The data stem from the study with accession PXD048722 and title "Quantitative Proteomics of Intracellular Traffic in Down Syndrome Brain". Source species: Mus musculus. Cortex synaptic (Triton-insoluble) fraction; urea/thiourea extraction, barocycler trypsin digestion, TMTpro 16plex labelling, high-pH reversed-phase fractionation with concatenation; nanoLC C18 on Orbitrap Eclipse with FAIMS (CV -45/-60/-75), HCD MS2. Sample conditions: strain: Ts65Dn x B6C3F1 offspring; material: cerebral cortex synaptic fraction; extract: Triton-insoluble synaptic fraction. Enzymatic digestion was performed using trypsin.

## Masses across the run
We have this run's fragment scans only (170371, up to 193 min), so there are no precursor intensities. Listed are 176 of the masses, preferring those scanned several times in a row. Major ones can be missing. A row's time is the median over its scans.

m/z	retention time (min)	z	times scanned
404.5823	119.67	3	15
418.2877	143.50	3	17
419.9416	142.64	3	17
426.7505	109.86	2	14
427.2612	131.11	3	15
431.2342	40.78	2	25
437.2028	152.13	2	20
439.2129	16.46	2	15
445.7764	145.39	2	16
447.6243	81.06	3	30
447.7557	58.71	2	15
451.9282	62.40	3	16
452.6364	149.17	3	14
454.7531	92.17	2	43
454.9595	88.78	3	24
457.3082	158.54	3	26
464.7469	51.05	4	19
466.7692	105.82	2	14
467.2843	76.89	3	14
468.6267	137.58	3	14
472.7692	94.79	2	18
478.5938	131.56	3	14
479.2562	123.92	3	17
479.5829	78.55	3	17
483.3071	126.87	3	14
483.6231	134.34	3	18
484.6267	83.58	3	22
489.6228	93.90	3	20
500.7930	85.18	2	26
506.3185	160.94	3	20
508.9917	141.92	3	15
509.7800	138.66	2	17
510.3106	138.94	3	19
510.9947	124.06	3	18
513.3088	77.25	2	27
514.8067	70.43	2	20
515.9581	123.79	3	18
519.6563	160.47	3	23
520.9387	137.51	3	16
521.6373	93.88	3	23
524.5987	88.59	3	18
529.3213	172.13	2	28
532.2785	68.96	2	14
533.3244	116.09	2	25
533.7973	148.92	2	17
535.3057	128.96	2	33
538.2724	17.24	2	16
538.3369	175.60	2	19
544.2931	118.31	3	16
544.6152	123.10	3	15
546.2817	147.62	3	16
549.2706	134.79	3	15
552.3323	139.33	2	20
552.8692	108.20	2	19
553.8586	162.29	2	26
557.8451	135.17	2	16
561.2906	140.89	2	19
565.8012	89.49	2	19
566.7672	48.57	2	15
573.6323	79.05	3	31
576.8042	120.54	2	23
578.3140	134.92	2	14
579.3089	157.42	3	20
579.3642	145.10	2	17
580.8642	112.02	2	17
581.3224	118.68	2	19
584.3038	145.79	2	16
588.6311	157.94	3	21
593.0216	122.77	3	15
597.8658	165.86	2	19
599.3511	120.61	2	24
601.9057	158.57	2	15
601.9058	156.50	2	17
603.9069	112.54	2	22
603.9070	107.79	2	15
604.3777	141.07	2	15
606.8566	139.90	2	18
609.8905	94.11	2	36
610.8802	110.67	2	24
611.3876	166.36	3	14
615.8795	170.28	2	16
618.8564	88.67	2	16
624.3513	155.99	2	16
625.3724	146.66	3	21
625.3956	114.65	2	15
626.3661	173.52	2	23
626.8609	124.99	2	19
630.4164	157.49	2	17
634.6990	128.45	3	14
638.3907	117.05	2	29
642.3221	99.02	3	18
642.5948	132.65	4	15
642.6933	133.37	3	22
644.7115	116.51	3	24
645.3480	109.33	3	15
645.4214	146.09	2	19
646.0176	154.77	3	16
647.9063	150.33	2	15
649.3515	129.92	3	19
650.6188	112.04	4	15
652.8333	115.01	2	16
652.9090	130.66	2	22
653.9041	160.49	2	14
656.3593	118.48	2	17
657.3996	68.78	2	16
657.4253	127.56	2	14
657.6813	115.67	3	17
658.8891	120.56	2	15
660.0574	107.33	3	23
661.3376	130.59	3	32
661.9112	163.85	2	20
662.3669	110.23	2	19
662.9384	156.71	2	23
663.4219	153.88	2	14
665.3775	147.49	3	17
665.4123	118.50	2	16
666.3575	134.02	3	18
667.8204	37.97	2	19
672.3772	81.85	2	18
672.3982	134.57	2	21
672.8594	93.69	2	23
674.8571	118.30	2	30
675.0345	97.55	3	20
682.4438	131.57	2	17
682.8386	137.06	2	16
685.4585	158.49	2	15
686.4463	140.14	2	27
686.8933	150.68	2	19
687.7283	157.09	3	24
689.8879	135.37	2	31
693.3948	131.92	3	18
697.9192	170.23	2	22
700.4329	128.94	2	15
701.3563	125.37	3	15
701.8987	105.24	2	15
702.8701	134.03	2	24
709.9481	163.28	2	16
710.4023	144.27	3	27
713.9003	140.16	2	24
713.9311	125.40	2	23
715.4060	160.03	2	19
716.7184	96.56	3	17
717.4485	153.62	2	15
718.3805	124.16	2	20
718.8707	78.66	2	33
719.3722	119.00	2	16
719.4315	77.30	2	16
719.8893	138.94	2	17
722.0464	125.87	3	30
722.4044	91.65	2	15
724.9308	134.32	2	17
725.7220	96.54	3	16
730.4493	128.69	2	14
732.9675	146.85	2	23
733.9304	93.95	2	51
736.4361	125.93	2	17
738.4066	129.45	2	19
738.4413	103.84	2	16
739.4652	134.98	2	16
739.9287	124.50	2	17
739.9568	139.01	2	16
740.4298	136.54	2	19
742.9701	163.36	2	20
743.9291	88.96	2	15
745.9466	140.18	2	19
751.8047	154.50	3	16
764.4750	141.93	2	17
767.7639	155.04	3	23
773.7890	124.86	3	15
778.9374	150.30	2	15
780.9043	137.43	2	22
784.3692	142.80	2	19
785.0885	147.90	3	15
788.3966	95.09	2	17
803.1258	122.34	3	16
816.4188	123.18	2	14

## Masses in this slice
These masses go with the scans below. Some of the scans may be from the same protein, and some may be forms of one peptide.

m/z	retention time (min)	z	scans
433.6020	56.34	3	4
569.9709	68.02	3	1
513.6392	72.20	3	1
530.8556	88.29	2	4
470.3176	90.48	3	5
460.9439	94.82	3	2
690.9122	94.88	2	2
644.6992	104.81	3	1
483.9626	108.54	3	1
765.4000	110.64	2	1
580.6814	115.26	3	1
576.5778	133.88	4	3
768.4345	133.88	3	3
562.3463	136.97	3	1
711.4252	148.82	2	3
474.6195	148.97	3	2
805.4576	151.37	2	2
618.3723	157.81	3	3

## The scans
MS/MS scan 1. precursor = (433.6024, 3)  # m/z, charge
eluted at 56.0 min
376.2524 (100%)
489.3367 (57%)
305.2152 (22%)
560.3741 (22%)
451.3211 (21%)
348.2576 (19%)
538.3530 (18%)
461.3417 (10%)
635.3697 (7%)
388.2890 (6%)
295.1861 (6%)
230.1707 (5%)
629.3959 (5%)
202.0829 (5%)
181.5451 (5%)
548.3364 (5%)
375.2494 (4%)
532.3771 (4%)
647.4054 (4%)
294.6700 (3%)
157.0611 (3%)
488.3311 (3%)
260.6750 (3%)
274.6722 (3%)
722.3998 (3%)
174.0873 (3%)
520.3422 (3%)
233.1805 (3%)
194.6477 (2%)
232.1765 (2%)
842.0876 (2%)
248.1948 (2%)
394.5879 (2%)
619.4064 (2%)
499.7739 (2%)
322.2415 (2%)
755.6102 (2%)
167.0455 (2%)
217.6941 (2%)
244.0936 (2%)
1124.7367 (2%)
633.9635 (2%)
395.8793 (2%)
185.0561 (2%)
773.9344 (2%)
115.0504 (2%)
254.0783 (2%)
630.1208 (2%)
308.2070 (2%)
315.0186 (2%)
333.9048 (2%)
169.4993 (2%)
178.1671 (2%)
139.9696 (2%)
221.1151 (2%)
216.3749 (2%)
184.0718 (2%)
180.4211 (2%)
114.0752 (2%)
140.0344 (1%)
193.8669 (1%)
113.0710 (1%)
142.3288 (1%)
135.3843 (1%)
Labelled peaks:
y1 +K[+304.2071]: 451.3211
y2 +S: 538.3530
b1 +[+304.2071]-A: 376.2524
b2 +I: 489.3367
b3 +A: 560.3741
b4 +S: 647.4054
y2-18: 520.3422
y2-18^2: 260.6750
y3-17: 635.3697
y4-17: 722.3998
b4-18: 629.3959
a1: 348.2576
a2: 461.3417
a3: 532.3771
internal SN-28: 174.0873
internal SN-18: 184.0718
internal SN: 202.0829
whole tag: 305.2152
Candidates:
* [+304.2071]-AIASNSK[+304.2071] [confident, 98%]
Protein: Erlin-2 (Erlin2, Q8BFZ9) (or a close relative)

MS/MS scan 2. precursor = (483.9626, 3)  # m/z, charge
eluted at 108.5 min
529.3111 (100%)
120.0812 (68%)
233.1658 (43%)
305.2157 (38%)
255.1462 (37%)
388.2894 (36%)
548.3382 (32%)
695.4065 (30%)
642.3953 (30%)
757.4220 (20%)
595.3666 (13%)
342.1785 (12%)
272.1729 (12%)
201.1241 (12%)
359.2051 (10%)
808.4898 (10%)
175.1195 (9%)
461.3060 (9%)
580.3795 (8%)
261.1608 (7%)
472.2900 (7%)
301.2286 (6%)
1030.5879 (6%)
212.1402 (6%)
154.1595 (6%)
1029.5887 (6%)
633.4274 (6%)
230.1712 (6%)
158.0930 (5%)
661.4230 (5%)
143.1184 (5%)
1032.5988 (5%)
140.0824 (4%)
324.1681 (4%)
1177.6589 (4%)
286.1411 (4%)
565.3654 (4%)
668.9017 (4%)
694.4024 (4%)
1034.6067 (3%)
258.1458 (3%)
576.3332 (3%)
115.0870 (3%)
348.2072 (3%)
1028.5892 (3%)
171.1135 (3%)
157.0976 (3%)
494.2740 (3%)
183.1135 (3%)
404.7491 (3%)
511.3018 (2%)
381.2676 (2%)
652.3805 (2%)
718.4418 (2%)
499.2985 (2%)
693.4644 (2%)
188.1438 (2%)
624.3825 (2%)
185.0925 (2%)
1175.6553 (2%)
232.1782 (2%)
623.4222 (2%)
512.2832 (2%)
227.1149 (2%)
Labelled peaks:
y1 +R: 175.1195
y2 +P: 272.1729
y3 +S: 359.2051
y4 +L: 472.2900
y5 +G: 529.3111
y6 +I: 642.3953
y7 +D: 757.4220
y8^2 +K[+304.2071]: 595.3666
y9^2 +F: 668.9017
b2 +LF: 261.1608
b3 +K[+304.2071]: 693.4644
b4 +D: 808.4898
b4^2: 404.7491
y1-17: 158.0930
y2-17: 255.1462
y3-17: 342.1785
y5-18: 511.3018
y5-17: 512.2832
y6-18: 624.3825
a2: 233.1658
internal IG-28: 143.1184
internal SP-28: 157.0976
internal IG: 171.1135
internal LS-18: 183.1135
internal SP: 185.0925
internal LS: 201.1241
internal GLS: 258.1458
internal DIG: 286.1411
internal K[+304.2071]D: 548.3382
internal FK[+304.2071]: 580.3795
internal K[+304.2071]DI: 661.4230
internal FK[+304.2071]D: 695.4065
internal K[+304.2071]DIG: 718.4418
immonium F: 120.0812
whole tag: 305.2157
Candidates:
* LFK[+304.2071]DIGLSPR [confident, 99%]
Protein: Disco-interacting protein 2 homolog B (Dip2b, Q3UH60)

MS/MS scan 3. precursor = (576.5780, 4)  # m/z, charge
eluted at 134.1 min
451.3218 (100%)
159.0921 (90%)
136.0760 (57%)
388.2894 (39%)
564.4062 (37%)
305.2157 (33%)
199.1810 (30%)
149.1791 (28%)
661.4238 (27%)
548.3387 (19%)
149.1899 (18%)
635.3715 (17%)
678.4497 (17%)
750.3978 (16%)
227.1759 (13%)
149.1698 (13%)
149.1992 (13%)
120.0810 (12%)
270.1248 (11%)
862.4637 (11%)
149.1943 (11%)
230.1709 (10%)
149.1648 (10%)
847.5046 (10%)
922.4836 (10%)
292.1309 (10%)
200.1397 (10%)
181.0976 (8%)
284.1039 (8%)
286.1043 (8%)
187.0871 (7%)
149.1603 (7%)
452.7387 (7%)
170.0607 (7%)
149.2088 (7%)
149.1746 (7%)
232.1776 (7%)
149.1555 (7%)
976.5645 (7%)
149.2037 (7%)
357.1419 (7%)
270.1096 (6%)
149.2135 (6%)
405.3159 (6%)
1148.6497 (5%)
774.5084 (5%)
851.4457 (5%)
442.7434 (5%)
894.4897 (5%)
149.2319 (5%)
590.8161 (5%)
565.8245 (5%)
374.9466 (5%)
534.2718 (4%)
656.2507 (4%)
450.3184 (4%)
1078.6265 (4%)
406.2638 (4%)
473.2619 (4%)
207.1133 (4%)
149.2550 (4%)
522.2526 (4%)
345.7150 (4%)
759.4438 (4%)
Labelled peaks:
y1 +K[+304.2071]: 451.3218
y2 +L: 564.4062
y3 +N: 678.4497
b2 +LL: 227.1759
b4 +DK[+304.2071]: 774.5084
b6 +SD: 976.5645
b8 +TA: 1148.6497
y3-17: 661.4238
y4-17: 847.5046
b8-18^2: 565.8245
a2: 199.1810
internal YQ: 292.1309
internal DK[+304.2071]: 548.3387
internal DK[+304.2071]S: 635.3715
internal DK[+304.2071]SD: 750.3978
immonium Y: 136.0760
immonium W: 159.0921
whole tag: 305.2157
Candidates:
* LLDK[+304.2071]SDTAYQWNLK[+304.2071] [confident, 99%]
Protein: Oligodendrocyte-myelin glycoprotein (Omg, Q63912)

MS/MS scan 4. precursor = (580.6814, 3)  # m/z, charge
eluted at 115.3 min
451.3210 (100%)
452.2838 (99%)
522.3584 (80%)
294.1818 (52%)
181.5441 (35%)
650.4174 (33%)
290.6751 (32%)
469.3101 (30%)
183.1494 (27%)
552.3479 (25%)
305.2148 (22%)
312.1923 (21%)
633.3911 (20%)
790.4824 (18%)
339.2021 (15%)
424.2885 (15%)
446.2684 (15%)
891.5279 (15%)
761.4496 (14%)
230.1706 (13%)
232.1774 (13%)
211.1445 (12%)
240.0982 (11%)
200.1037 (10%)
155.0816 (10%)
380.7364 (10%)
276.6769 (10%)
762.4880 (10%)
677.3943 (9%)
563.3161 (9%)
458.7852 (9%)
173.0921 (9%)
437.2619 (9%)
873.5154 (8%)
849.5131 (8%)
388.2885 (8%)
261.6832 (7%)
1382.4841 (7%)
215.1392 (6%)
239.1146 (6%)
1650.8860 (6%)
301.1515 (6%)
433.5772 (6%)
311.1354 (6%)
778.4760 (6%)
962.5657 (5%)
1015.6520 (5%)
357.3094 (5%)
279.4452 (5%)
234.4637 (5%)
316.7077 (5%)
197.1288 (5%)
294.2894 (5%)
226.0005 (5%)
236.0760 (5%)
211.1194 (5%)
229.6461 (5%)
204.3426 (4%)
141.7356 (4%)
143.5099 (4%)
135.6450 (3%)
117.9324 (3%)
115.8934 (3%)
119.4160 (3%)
Labelled peaks:
y1 +K[+304.2071]: 451.3210
y2 +A: 522.3584
y2^2: 261.6832
y3 +Q: 650.4174
y4 +Q: 778.4760
y5 +A: 849.5131
b1 +[+304.2071]-F: 452.2838
b3 +QP: 677.3943
b4 +L: 790.4824
b5 +T: 891.5279
b6 +A: 962.5657
y3-17: 633.3911
y4-17: 761.4496
b2-17: 563.3161
b5-18: 873.5154
a1: 424.2885
a2: 552.3479
a4: 762.4880
internal TA-18: 155.0816
internal TA: 173.0921
internal PL-28: 183.1494
internal LT-18: 197.1288
internal AQ: 200.1037
internal PL: 211.1445
internal LT: 215.1392
internal PLT-18: 294.1818
internal TAQ: 301.1515
internal PLT: 312.1923
internal QPL: 339.2021
whole tag: 305.2148
Candidates:
* [+304.2071]-FQPLTAQQAK[+304.2071] [confident, 99%]
Protein: Cyclin-dependent kinase-like 5 (Cdkl5, Q3UTQ8)

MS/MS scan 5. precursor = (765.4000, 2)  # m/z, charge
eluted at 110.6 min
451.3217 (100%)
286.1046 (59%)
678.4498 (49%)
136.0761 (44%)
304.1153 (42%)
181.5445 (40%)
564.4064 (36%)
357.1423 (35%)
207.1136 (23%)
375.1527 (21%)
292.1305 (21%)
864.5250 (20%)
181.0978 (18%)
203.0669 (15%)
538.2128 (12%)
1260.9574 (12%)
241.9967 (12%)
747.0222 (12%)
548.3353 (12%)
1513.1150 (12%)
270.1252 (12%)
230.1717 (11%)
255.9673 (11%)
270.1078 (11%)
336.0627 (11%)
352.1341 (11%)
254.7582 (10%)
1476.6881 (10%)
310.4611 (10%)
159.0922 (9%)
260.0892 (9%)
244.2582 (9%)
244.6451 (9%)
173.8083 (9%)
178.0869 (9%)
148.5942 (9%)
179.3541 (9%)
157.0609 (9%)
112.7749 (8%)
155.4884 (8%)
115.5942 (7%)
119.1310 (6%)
Relative to scan 3, this peptide measures about 773.50 Da lighter. Recurring here: that scan's y1, y2 and y3. Shifted by that mass: scan 3's b6 to 203.0669 (b2 here), b8 to 375.1527 (b4 here).
Labelled peaks:
y1 +K[+304.2071]: 451.3217
y2 +L: 564.4064
y3 +N: 678.4498
y4 +W: 864.5250
b2 +SD: 203.0669
b3 +T: 304.1153
b4 +A: 375.1527
b5 +Y: 538.2128
b3-18: 286.1046
b4-18: 357.1423
internal YQ: 292.1305
immonium Y: 136.0761
immonium W: 159.0922
Candidates:
* SDTAYQWNLK[+304.2071] [confident, 99%]
Protein: Oligodendrocyte-myelin glycoprotein (Omg, Q63912)

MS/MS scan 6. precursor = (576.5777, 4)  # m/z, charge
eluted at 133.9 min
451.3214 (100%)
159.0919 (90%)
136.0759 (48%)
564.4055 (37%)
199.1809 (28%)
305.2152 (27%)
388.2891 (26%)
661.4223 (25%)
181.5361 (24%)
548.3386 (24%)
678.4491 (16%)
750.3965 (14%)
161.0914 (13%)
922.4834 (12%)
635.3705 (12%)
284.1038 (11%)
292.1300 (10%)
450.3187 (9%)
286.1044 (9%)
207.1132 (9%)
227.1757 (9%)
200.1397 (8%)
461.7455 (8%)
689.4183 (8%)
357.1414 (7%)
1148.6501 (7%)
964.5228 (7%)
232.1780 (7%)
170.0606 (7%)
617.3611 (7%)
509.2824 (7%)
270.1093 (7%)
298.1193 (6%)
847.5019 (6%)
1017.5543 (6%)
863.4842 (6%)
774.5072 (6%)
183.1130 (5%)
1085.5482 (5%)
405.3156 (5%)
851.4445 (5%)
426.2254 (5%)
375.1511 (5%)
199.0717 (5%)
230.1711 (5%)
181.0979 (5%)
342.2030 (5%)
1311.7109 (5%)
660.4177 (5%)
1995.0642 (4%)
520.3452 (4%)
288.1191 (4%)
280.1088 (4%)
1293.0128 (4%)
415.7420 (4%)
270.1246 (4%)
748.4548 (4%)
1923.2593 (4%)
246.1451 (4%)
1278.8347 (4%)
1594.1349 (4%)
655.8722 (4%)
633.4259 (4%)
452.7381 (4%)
The same precursor as scan 3 and at about the same time. Recurring here: scan 3's b2, b4, b8, y1, y2 and y3.
Labelled peaks:
y1 +K[+304.2071]: 451.3214
y2 +L: 564.4055
y3 +N: 678.4491
b2 +LL: 227.1757
b3 +D: 342.2030
b4 +K[+304.2071]: 774.5072
b8: 1148.6501
b9 +Y: 1311.7109
y3-17: 661.4223
y4-17: 847.5019
a2: 199.1809
internal DTA-18: 270.1093
internal DTA: 288.1191
internal YQ: 292.1300
internal SDTA: 375.1511
internal K[+304.2071]S: 520.3452
internal DK[+304.2071]: 548.3386
internal DK[+304.2071]S-18: 617.3611
internal DK[+304.2071]S: 635.3705
internal LDK[+304.2071]S: 748.4548
internal DK[+304.2071]SD: 750.3965
immonium Y: 136.0759
immonium W: 159.0919
whole tag: 305.2152
Candidates:
* LLDK[+304.2071]SDTAYQWNLK[+304.2071] [confident, 99%]
Protein: Oligodendrocyte-myelin glycoprotein (Omg, Q63912)

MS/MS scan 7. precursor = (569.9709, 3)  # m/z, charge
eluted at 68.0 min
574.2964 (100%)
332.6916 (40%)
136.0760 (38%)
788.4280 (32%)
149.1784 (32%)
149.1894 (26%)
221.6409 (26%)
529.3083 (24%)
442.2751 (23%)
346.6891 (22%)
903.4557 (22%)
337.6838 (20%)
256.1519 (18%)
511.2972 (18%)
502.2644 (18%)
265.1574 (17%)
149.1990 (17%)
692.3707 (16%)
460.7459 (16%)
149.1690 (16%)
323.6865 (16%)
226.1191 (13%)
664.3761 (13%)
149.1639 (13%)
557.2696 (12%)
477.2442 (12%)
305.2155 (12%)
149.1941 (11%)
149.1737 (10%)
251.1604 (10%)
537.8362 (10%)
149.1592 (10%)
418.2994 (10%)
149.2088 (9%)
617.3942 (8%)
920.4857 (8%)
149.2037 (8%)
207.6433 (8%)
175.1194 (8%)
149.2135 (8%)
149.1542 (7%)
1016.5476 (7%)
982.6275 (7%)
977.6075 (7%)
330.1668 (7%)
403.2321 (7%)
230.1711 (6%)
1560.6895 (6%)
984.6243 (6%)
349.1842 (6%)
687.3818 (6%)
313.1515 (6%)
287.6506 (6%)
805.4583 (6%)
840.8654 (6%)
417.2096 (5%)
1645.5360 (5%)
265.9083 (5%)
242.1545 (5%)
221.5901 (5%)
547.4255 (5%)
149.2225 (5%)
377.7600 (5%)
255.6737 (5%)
Labelled peaks:
y1 +R: 175.1194
y3 +SS: 349.1842
y4 +Q: 477.2442
y5 +P: 574.2964
y5^2: 287.6506
y6 +I: 687.3818
y7 +T: 788.4280
y8 +D: 903.4557
y9 +I: 1016.5476
b1 +[+304.2071]-H: 442.2751
b1^2: 221.6409
b2 +S: 529.3083
b2^2: 265.1574
b3 +Y: 692.3707
b3^2: 346.6891
b4 +I: 805.4583
b4^2: 403.2321
b5 +D: 920.4857
b5^2: 460.7459
y5-17: 557.2696
b2-18: 511.2972
b2-18^2: 256.1519
b3-18^2: 337.6838
b6-18^2: 502.2644
a3: 664.3761
internal PQ: 226.1191
internal PQS: 313.1515
internal IDT: 330.1668
immonium Y: 136.0760
whole tag: 305.2155
Candidates:
* [+304.2071]-HSYIDTIPQSSR [confident, 99%]
Protein: Cyclin-dependent kinase-like 5 (Cdkl5, Q3UTQ8)

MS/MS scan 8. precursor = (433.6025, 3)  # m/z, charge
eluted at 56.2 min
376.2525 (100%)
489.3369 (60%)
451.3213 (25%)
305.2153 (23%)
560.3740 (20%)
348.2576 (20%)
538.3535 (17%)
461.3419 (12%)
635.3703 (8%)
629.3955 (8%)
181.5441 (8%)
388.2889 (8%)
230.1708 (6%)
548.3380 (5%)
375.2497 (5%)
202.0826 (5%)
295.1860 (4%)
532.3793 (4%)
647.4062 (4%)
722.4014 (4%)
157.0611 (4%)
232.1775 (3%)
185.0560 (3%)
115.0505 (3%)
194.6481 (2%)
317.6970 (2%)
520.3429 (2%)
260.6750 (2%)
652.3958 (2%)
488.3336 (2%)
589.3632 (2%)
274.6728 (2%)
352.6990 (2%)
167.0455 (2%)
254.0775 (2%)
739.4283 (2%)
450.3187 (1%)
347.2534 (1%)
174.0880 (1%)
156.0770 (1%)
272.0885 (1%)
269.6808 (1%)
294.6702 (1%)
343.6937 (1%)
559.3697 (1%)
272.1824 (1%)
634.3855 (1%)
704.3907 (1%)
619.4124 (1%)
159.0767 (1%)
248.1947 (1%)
The same precursor as scan 1 and at about the same time. Shared peaks include scan 1's b1, b2, b3, b4, y1 and y2.
Labelled peaks:
y1 +K[+304.2071]: 451.3213
y2 +S: 538.3535
y2^2: 269.6808
y3 +N: 652.3958
y4 +S: 739.4283
b1 +[+304.2071]-A: 376.2525
b2 +I: 489.3369
b3 +A: 560.3740
b4 +S: 647.4062
y2-18: 520.3429
y2-18^2: 260.6750
y3-18: 634.3855
y3-17: 635.3703
y3-18^2: 317.6970
y4-17: 722.4014
b4-18: 629.3955
a1: 348.2576
a2: 461.3419
a3: 532.3793
a4: 619.4124
internal AS: 159.0767
internal SN-28: 174.0880
internal SN: 202.0826
whole tag: 305.2153
Candidates:
* [+304.2071]-AIASNSK[+304.2071] [confident, 99%]
Protein: Erlin-2 (Erlin2, Q8BFZ9) (or a close relative)

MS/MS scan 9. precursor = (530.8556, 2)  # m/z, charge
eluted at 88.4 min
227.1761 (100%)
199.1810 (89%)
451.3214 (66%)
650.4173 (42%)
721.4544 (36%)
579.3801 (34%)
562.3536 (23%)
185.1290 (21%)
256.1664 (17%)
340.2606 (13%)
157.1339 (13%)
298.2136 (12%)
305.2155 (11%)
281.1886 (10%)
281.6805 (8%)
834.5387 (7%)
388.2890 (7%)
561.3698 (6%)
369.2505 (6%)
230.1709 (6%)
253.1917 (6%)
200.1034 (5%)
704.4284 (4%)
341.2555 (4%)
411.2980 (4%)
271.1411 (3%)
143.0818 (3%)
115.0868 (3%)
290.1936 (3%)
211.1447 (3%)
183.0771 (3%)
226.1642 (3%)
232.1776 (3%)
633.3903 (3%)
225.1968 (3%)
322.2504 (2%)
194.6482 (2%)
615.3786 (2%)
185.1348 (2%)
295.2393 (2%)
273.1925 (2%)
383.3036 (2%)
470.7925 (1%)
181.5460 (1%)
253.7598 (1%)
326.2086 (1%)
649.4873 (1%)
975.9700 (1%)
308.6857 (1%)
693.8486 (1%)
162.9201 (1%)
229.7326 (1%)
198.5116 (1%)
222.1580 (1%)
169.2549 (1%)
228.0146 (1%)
Labelled peaks:
y1 +K[+304.2071]: 451.3214
y2 +Q: 579.3801
y3 +A: 650.4173
y4 +A: 721.4544
y5 +I: 834.5387
b2 +LL: 227.1761
b3 +I: 340.2606
b4 +A: 411.2980
y2-18: 561.3698
y2-17: 562.3536
y3-17: 633.3903
y4-17: 704.4284
b3-18: 322.2504
a2: 199.1810
a4: 383.3036
internal AA-28: 115.0868
internal AA: 143.0818
internal IA-28: 157.1339
internal IA: 185.1290
internal AQ: 200.1034
internal IAA: 256.1664
internal AAQ: 271.1411
internal LIA: 298.2136
internal LIAA: 369.2505
whole tag: 305.2155
Candidates:
* LLIAAQK[+304.2071] [confident, 99%]
Protein: Erlin-2 (Erlin2, Q8BFZ9) (or a close relative)

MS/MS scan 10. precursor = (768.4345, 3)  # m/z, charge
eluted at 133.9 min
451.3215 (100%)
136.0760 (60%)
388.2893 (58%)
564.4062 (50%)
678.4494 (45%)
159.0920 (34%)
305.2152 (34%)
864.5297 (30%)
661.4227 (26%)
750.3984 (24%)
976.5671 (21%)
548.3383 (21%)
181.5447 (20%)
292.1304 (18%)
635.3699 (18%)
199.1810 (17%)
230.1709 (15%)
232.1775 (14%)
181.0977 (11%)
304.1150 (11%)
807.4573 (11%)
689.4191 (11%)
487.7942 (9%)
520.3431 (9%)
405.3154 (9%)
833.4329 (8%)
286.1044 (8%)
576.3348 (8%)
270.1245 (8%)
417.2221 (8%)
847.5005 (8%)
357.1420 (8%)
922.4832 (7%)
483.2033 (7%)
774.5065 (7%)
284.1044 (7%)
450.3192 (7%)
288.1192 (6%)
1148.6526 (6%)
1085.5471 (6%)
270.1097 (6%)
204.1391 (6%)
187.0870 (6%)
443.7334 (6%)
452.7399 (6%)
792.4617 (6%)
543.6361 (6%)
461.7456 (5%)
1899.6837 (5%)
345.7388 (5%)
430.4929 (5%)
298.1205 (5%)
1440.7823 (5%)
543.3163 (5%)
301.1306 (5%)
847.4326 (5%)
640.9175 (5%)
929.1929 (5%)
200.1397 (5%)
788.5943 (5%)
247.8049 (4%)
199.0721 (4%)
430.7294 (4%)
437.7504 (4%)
Same neutral mass as scan 6, in a different charge state and at about the same time. Shared peaks include scan 6's b4, b8, y1, y2 and y3.
Labelled peaks:
y1 +K[+304.2071]: 451.3215
y2 +L: 564.4062
y3 +N: 678.4494
y4 +W: 864.5297
b4: 774.5065
b6 +SD: 976.5671
b8 +TA: 1148.6526
y3-17: 661.4227
y4-17: 847.5005
a2: 199.1810
internal DTA-18: 270.1097
internal SDT-18: 286.1044
internal DTA: 288.1192
internal YQ: 292.1304
internal WN: 301.1306
internal SDT: 304.1150
internal K[+304.2071]S: 520.3431
internal DK[+304.2071]: 548.3383
internal DK[+304.2071]S: 635.3699
internal DK[+304.2071]SD: 750.3984
immonium Y: 136.0760
immonium W: 159.0920
whole tag: 305.2152
Candidates:
* LLDK[+304.2071]SDTAYQWNLK[+304.2071] [confident, 99%]
Protein: Oligodendrocyte-myelin glycoprotein (Omg, Q63912)

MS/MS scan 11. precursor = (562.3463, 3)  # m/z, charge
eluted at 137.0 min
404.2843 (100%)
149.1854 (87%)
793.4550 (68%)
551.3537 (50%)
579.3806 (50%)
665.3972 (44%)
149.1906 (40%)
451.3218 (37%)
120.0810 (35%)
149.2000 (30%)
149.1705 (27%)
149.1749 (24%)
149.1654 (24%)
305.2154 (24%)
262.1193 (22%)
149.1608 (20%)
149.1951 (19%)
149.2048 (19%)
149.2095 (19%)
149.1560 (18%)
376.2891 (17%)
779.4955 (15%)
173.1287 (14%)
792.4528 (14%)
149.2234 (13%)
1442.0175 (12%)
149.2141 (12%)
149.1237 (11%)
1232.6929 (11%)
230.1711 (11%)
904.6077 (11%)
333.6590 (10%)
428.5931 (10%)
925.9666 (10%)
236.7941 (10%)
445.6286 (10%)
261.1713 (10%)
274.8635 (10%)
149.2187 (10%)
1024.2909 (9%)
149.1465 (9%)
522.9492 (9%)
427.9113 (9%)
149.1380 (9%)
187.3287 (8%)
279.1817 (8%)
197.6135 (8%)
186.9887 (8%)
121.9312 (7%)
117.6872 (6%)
Labelled peaks:
y1 +K[+304.2071]: 451.3218
y2 +Q: 579.3806
y4 +TV: 779.4955
b1 +[+304.2071]-V: 404.2843
b2 +F: 551.3537
b3 +N: 665.3972
b4 +Q: 793.4550
a1: 376.2891
immonium F: 120.0810
whole tag: 305.2154
Candidates:
* [+304.2071]-VFNQITVQK[+304.2071] [confident, 99%]
Protein: Epidermal growth factor receptor kinase substrate 8 (Eps8, Q08509)

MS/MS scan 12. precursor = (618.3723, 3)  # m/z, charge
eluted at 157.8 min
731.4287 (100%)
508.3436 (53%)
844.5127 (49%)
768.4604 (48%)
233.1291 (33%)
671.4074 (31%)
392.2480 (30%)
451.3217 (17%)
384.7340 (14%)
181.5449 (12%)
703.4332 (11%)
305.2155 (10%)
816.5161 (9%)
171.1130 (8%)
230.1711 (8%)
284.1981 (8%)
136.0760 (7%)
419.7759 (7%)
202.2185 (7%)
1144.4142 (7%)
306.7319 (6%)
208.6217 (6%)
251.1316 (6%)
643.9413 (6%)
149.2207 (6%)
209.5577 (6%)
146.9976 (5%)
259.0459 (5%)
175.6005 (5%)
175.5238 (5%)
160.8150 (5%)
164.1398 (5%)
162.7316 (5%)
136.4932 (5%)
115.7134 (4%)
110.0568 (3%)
Labelled peaks:
y1 +K[+304.2071]: 451.3217
y2 +G: 508.3436
y3 +Y: 671.4074
y4 +P: 768.4604
y4^2: 384.7340
b1 +[+304.2071]-S: 392.2480
b4 +PEL: 731.4287
b5 +L: 844.5127
a4: 703.4332
a5: 816.5161
internal LG: 171.1130
internal LLG: 284.1981
immonium Y: 136.0760
whole tag: 305.2155
Candidates:
* [+304.2071]-SPELLLGAPYGK[+304.2071] [confident, 99%]
Protein: Cyclin-dependent kinase-like 5 (Cdkl5, Q3UTQ8)

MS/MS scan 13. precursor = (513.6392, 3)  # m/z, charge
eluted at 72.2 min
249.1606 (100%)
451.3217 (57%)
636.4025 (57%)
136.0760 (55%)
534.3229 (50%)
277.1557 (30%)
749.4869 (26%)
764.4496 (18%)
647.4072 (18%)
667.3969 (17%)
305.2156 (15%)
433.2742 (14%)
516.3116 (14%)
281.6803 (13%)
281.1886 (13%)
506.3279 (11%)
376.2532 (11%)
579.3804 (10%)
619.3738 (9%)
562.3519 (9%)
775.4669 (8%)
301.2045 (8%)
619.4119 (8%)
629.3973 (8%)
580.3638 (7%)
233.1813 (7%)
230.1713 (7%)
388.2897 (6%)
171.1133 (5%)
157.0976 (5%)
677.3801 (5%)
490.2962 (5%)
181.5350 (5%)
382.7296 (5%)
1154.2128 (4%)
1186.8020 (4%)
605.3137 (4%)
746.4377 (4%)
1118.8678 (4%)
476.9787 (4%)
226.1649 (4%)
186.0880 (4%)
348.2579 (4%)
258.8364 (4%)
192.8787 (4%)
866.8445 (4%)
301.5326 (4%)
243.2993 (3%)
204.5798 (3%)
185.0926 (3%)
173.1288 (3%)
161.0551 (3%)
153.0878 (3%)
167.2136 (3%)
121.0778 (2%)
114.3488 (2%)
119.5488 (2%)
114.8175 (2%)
Labelled peaks:
y1 +K[+304.2071]: 451.3217
y1^2: 226.1649
y2 +E: 580.3638
y3 +S: 667.3969
y4 +P: 764.4496
y4^2: 382.7296
b1 +[+304.2071]-A: 376.2532
b2 +G: 433.2742
b3 +T: 534.3229
b4 +L: 647.4072
b5 +Q: 775.4669
y2-18: 562.3519
y2-18^2: 281.6803
y4-18: 746.4377
b3-18: 516.3116
b4-18: 629.3973
a1: 348.2579
a3: 506.3279
a4: 619.4119
whole tag: 305.2156
Candidates:
* [+304.2071]-AGTLQPSEK[+304.2071] [confident, 99%]
Protein: Cyclin-dependent kinase-like 5 (Cdkl5, Q3UTQ8)

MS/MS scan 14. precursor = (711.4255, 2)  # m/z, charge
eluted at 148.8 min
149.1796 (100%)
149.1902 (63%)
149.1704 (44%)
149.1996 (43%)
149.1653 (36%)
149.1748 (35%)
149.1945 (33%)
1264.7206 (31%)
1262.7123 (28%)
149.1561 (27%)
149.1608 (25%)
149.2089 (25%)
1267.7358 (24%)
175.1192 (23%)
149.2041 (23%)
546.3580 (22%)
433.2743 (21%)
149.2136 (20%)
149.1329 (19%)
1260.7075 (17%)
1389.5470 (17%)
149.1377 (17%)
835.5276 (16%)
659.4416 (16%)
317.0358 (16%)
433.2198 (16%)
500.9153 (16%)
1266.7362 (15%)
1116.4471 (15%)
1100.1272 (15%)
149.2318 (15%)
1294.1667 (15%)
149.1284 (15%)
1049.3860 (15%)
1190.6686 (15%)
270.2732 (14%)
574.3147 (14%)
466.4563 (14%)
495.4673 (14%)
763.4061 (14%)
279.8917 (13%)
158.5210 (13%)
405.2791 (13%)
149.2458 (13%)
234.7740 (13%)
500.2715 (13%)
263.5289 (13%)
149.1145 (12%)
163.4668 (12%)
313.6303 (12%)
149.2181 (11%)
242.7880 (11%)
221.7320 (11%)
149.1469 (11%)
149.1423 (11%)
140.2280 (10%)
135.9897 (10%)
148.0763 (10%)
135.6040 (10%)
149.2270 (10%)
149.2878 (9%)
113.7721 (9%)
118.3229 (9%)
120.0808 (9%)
Labelled peaks:
y1 +R: 175.1192
y6: 763.4061
b1 +[+304.2071]-Q: 433.2743
b2 +I: 546.3580
b3 +L: 659.4416
y3-17: 433.2198
a1: 405.2791
immonium F: 120.0808
Candidates:
* [+304.2071]-QILIAEFQR [probable, 90%]
Protein: Histone deacetylase 4 (Hdac4, Q6NZM9)

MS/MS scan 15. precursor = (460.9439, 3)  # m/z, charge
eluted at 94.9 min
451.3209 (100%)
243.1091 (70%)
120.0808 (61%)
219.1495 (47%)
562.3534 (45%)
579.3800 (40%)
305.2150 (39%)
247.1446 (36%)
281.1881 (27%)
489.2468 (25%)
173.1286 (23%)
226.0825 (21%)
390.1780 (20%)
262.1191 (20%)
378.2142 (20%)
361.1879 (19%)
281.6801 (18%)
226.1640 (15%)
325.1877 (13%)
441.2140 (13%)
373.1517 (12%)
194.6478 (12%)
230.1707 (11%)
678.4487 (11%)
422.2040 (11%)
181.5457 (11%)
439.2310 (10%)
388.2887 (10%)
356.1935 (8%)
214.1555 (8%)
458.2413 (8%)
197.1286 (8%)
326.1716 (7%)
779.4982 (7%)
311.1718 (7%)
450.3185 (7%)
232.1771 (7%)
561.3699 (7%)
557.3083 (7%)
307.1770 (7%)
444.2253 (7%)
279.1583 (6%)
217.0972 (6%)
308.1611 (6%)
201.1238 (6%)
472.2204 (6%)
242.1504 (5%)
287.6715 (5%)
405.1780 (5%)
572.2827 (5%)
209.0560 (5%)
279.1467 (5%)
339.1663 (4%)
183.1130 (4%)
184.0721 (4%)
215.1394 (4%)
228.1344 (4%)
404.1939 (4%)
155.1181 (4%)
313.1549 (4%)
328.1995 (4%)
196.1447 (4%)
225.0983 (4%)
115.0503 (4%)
Relative to scan 11, this peptide measures about 304.21 Da lighter. The peaks in common include scan 11's y1, y2 and y4. Shifted by that mass: scan 11's b2 to 247.1446, b3 to 361.1879, b4 to 489.2468.
Labelled peaks:
y1 +K[+304.2071]: 451.3209
y1^2: 226.1640
y2 +Q: 579.3800
y3 +V: 678.4487
y4 +T: 779.4982
b2 +VF: 247.1446
b3 +N: 361.1879
b4 +Q: 489.2468
y2-18: 561.3699
y2-17: 562.3534
y2-17^2: 281.6801
b4-17: 472.2204
a2: 219.1495
internal TV-28: 173.1286
internal TV-18: 183.1130
internal IT-18: 197.1286
internal TV: 201.1238
internal QI-28: 214.1555
internal IT: 215.1394
internal VQ: 228.1344
internal QI: 242.1504
internal NQ: 243.1091
internal FN: 262.1191
internal NQI: 356.1935
internal FNQ: 390.1780
immonium F: 120.0808
whole tag: 305.2150
Candidates:
* VFNQITVQK[+304.2071] [confident, 99%]
Protein: Epidermal growth factor receptor kinase substrate 8 (Eps8, Q08509)

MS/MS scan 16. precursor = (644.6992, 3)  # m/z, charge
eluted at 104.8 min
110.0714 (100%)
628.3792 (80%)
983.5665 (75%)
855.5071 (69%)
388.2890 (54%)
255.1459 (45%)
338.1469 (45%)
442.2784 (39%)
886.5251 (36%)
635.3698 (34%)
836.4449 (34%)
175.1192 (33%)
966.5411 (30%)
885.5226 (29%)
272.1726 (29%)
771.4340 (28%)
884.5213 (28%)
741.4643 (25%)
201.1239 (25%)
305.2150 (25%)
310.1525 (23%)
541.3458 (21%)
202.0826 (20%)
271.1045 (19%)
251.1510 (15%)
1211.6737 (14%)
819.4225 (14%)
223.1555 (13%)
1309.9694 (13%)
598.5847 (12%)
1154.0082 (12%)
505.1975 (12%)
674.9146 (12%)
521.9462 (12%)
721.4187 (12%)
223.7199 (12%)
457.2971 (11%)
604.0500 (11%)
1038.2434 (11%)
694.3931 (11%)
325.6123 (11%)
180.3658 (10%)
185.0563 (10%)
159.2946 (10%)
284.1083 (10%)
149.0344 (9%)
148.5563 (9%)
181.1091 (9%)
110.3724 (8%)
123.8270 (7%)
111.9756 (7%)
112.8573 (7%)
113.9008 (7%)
Labelled peaks:
y1 +R: 175.1192
y2 +P: 272.1726
y4 +GL: 442.2784
y5 +V: 541.3458
y6 +S: 628.3792
y7 +L: 741.4643
y8 +N: 855.5071
y9 +Q: 983.5665
y11 +DI: 1211.6737
b2 +SN: 202.0826
b4 +SK[+304.2071]: 721.4187
b5 +D: 836.4449
y2-17: 255.1459
y9-17: 966.5411
b2-17: 185.0563
b3-18: 271.1045
b5-17: 819.4225
internal LS: 201.1239
internal SK[+304.2071]D: 635.3698
whole tag: 305.2150
Candidates:
* SNSK[+304.2071]DIQNLSVGLPR [confident, 99%]
Protein: Cyclin-dependent kinase-like 5 (Cdkl5, Q3UTQ8)

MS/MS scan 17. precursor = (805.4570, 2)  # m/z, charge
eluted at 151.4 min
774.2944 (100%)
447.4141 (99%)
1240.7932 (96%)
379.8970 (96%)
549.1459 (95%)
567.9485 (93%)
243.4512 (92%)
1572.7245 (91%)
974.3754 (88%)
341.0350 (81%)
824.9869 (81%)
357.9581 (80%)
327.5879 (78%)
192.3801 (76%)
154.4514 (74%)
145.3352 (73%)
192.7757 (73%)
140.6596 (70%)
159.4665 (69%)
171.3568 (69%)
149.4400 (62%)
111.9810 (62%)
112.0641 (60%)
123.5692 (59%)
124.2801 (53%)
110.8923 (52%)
Labelled peaks: none made
Candidates: unassigned

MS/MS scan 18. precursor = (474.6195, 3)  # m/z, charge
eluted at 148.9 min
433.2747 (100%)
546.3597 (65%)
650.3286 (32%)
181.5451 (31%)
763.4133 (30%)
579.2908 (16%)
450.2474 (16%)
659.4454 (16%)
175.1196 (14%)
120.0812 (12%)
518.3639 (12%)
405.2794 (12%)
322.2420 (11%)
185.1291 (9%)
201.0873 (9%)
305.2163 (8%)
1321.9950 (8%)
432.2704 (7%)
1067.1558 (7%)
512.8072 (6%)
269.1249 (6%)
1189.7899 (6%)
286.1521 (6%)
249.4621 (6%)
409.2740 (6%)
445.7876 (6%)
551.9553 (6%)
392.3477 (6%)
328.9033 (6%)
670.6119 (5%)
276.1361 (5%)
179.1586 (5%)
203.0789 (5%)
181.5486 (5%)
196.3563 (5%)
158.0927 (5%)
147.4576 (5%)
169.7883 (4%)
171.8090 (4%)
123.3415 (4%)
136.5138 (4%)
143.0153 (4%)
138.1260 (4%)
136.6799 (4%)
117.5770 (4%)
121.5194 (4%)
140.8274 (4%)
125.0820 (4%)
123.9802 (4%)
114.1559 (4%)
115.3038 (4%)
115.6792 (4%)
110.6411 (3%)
The same neutral mass as scan 14, in a different charge state and at about the same time. Shared peaks include scan 14's b1, b2, b3, y1 and y6.
Labelled peaks:
y1 +R: 175.1196
y3 +FQ: 450.2474
y4 +E: 579.2908
y5 +A: 650.3286
y6 +I: 763.4133
b1 +[+304.2071]-Q: 433.2747
b2 +I: 546.3597
b3 +L: 659.4454
y1-17: 158.0927
y2-17: 286.1521
a1: 405.2794
a2: 518.3639
internal IA: 185.1291
internal AE: 201.0873
internal FQ: 276.1361
immonium F: 120.0812
whole tag: 305.2163
Candidates:
* [+304.2071]-QILIAEFQR [confident, 99%]
Protein: Histone deacetylase 4 (Hdac4, Q6NZM9)

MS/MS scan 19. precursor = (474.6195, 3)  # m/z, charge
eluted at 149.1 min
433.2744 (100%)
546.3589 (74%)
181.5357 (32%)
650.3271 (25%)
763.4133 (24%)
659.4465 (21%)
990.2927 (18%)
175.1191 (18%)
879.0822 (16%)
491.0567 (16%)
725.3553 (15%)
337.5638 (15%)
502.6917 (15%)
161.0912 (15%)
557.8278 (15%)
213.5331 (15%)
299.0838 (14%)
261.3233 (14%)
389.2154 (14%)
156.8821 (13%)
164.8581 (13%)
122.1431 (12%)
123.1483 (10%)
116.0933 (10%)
Same precursor as scan 18 and at about the same time. Shared peaks include scan 18's b1, b2, b3, y1, y5 and y6.
Labelled peaks:
y1 +R: 175.1191
y5: 650.3271
y6 +I: 763.4133
b1 +[+304.2071]-Q: 433.2744
b2 +I: 546.3589
b3 +L: 659.4465
Candidates:
* [+304.2071]-QILIAEFQR [confident, 99%]
Protein: Histone deacetylase 4 (Hdac4, Q6NZM9)

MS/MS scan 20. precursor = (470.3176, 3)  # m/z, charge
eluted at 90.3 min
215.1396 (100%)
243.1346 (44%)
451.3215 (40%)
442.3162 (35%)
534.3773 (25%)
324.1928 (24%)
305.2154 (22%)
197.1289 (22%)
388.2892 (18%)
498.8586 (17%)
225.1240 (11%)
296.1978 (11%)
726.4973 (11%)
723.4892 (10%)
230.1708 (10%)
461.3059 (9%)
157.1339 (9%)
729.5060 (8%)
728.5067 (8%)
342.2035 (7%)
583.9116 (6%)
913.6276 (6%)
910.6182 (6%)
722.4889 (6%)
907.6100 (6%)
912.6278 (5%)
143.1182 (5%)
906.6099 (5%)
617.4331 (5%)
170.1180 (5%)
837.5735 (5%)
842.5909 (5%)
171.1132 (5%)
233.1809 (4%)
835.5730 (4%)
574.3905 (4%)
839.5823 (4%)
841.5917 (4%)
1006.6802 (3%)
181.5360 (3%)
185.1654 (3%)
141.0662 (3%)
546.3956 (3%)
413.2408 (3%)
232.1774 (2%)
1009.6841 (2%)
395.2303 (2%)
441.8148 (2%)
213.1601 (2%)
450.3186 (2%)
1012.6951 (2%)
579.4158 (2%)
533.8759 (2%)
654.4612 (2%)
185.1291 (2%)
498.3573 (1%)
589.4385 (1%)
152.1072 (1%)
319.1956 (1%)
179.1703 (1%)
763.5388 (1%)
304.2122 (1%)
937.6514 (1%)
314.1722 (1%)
Labelled peaks:
y1 +K[+304.2071]: 451.3215
y2^2 +K[+304.2071]: 442.3162
y3^2 +I: 498.8586
y4^2 +A: 534.3773
y5^2 +V: 583.9116
b2 +EL: 243.1346
b3 +V: 342.2035
b4 +A: 413.2408
b2-18: 225.1240
b3-18: 324.1928
b4-18: 395.2303
a2: 215.1396
internal VA-28: 143.1182
internal AI-28: 157.1339
internal VA: 171.1132
internal AI: 185.1291
internal LV-28: 185.1654
internal LV: 213.1601
internal IK[+304.2071]: 546.3956
internal AIK[+304.2071]: 617.4331
whole tag: 305.2154
Candidates:
* ELVAIK[+304.2071]K[+304.2071] [possible, 45%]
* EIVAIK[+304.2071]K[+304.2071] [possible, 45%]
Mass alone cannot separate the I and L versions.
Protein: Cyclin-dependent kinase-like 5 (Cdkl5, Q3UTQ8) (or a close relative)

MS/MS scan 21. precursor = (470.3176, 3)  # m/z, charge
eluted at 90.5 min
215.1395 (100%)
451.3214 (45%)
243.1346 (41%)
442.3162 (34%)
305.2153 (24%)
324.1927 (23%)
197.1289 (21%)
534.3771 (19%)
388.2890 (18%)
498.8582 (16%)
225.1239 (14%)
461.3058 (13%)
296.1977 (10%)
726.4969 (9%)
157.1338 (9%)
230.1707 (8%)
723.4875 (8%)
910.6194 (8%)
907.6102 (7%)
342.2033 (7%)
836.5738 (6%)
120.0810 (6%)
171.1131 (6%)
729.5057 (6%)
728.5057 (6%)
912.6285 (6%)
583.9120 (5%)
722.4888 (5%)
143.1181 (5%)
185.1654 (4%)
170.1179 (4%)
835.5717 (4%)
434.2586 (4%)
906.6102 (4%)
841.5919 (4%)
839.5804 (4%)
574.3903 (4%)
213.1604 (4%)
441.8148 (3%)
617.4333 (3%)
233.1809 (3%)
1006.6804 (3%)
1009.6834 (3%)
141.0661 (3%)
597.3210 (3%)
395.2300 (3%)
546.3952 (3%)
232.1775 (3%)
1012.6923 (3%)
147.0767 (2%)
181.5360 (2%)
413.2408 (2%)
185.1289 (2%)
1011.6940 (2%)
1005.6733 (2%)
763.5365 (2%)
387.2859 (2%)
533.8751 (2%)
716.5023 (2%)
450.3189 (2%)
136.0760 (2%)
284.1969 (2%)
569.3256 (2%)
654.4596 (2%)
Labelled peaks:
y1 +K[+304.2071]: 451.3214
y2^2 +K[+304.2071]: 442.3162
y3^2 +I: 498.8582
y4^2 +A: 534.3771
y5^2 +V: 583.9120
b2 +EL: 243.1346
b3 +V: 342.2033
b4 +A: 413.2408
b2-18: 225.1239
b3-18: 324.1927
b4-18: 395.2300
a2: 215.1395
internal VA-28: 143.1181
internal AI-28: 157.1338
internal VA: 171.1131
internal AI: 185.1289
internal LV-28: 185.1654
internal LV: 213.1604
internal LVA: 284.1969
internal IK[+304.2071]: 546.3952
internal AIK[+304.2071]: 617.4333
internal VAIK[+304.2071]: 716.5023
whole tag: 305.2153
Candidates:
* ELVAIK[+304.2071]K[+304.2071] [possible, 45%]
* EIVAIK[+304.2071]K[+304.2071] [possible, 45%]
Mass alone cannot separate the I and L versions.
Protein: Cyclin-dependent kinase-like 5 (Cdkl5, Q3UTQ8) (or a close relative)

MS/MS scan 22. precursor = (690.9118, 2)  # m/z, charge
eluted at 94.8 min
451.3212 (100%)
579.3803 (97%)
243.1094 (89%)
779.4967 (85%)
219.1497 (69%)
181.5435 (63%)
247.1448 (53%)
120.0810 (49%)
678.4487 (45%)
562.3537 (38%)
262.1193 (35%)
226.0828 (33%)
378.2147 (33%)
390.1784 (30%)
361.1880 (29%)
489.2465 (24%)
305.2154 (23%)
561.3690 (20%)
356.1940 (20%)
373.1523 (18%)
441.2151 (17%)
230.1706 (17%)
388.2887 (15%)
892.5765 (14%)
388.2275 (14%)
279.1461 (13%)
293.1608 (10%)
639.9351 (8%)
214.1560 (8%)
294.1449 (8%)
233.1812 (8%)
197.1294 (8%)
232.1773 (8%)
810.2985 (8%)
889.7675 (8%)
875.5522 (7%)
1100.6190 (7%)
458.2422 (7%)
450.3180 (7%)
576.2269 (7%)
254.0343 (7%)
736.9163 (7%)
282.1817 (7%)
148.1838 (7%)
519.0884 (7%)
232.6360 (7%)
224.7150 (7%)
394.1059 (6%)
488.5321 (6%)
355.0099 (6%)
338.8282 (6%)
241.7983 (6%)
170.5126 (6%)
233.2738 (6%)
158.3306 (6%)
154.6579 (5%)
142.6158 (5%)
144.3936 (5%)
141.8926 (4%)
Same neutral mass as scan 15, in a different charge state and at about the same time. The peaks in common include that scan's b2, b3, b4, y1, y2, y3 and y4.
Labelled peaks:
y1 +K[+304.2071]: 451.3212
y2 +Q: 579.3803
y3 +V: 678.4487
y4 +T: 779.4967
y5 +I: 892.5765
b2 +VF: 247.1448
b3 +N: 361.1880
b4 +Q: 489.2465
y2-18: 561.3690
y2-17: 562.3537
y5-17: 875.5522
a2: 219.1497
internal NQ: 243.1094
internal FN: 262.1193
internal NQI: 356.1940
internal FNQ: 390.1784
immonium F: 120.0810
whole tag: 305.2154
Candidates:
* VFNQITVQK[+304.2071] [confident, 99%]
Protein: Epidermal growth factor receptor kinase substrate 8 (Eps8, Q08509)

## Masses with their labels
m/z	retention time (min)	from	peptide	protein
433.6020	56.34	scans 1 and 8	[+304.2071]-AIASNSK[+304.2071]	Erlin2 (or a close relative)
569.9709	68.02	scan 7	[+304.2071]-HSYIDTIPQSSR	Cdkl5
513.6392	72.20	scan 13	[+304.2071]-AGTLQPSEK[+304.2071]	Cdkl5
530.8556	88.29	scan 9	LLIAAQK[+304.2071]	Erlin2 (or a close relative)
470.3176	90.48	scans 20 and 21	ELVAIK[+304.2071]K[+304.2071] (I or L uncertain)	Cdkl5 (or a close relative)
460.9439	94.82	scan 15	VFNQITVQK[+304.2071]	Eps8
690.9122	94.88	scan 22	VFNQITVQK[+304.2071]	Eps8
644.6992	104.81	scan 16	SNSK[+304.2071]DIQNLSVGLPR	Cdkl5
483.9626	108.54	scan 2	LFK[+304.2071]DIGLSPR	Dip2b
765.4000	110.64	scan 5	SDTAYQWNLK[+304.2071]	Omg
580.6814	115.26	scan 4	[+304.2071]-FQPLTAQQAK[+304.2071]	Cdkl5
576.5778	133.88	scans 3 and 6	LLDK[+304.2071]SDTAYQWNLK[+304.2071]	Omg
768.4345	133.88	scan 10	LLDK[+304.2071]SDTAYQWNLK[+304.2071]	Omg
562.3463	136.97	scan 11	[+304.2071]-VFNQITVQK[+304.2071]	Eps8
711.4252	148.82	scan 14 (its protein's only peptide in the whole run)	[+304.2071]-QILIAEFQR	Hdac4 (rests on one peptide)
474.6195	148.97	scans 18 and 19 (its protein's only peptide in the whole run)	[+304.2071]-QILIAEFQR	Hdac4 (rests on one peptide)
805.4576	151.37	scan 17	unknown	-
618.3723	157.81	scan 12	[+304.2071]-SPELLLGAPYGK[+304.2071]	Cdkl5

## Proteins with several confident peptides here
- Scans 1, 8 and 9: 2 peptides of Erlin-2 (Erlin2, Q8BFZ9). These scans cover residues 193-199 and 288-294 of its 340 residues. Each could also come from a close relative.
- Scans 3, 5, 6 and 10: 2 peptides of Oligodendrocyte-myelin glycoprotein (Omg, Q63912). These scans cover residues 113-126 of its 440 residues.
- Scans 4, 7, 12, 13, 16, 20 and 21: 6 peptides of Cyclin-dependent kinase-like 5 (Cdkl5, Q3UTQ8). These scans cover residues 37-43, 179-190, 341-355, 455-463, 467-478 and 859-868 of its 938 residues. 1 of the peptides could also come from a close relative.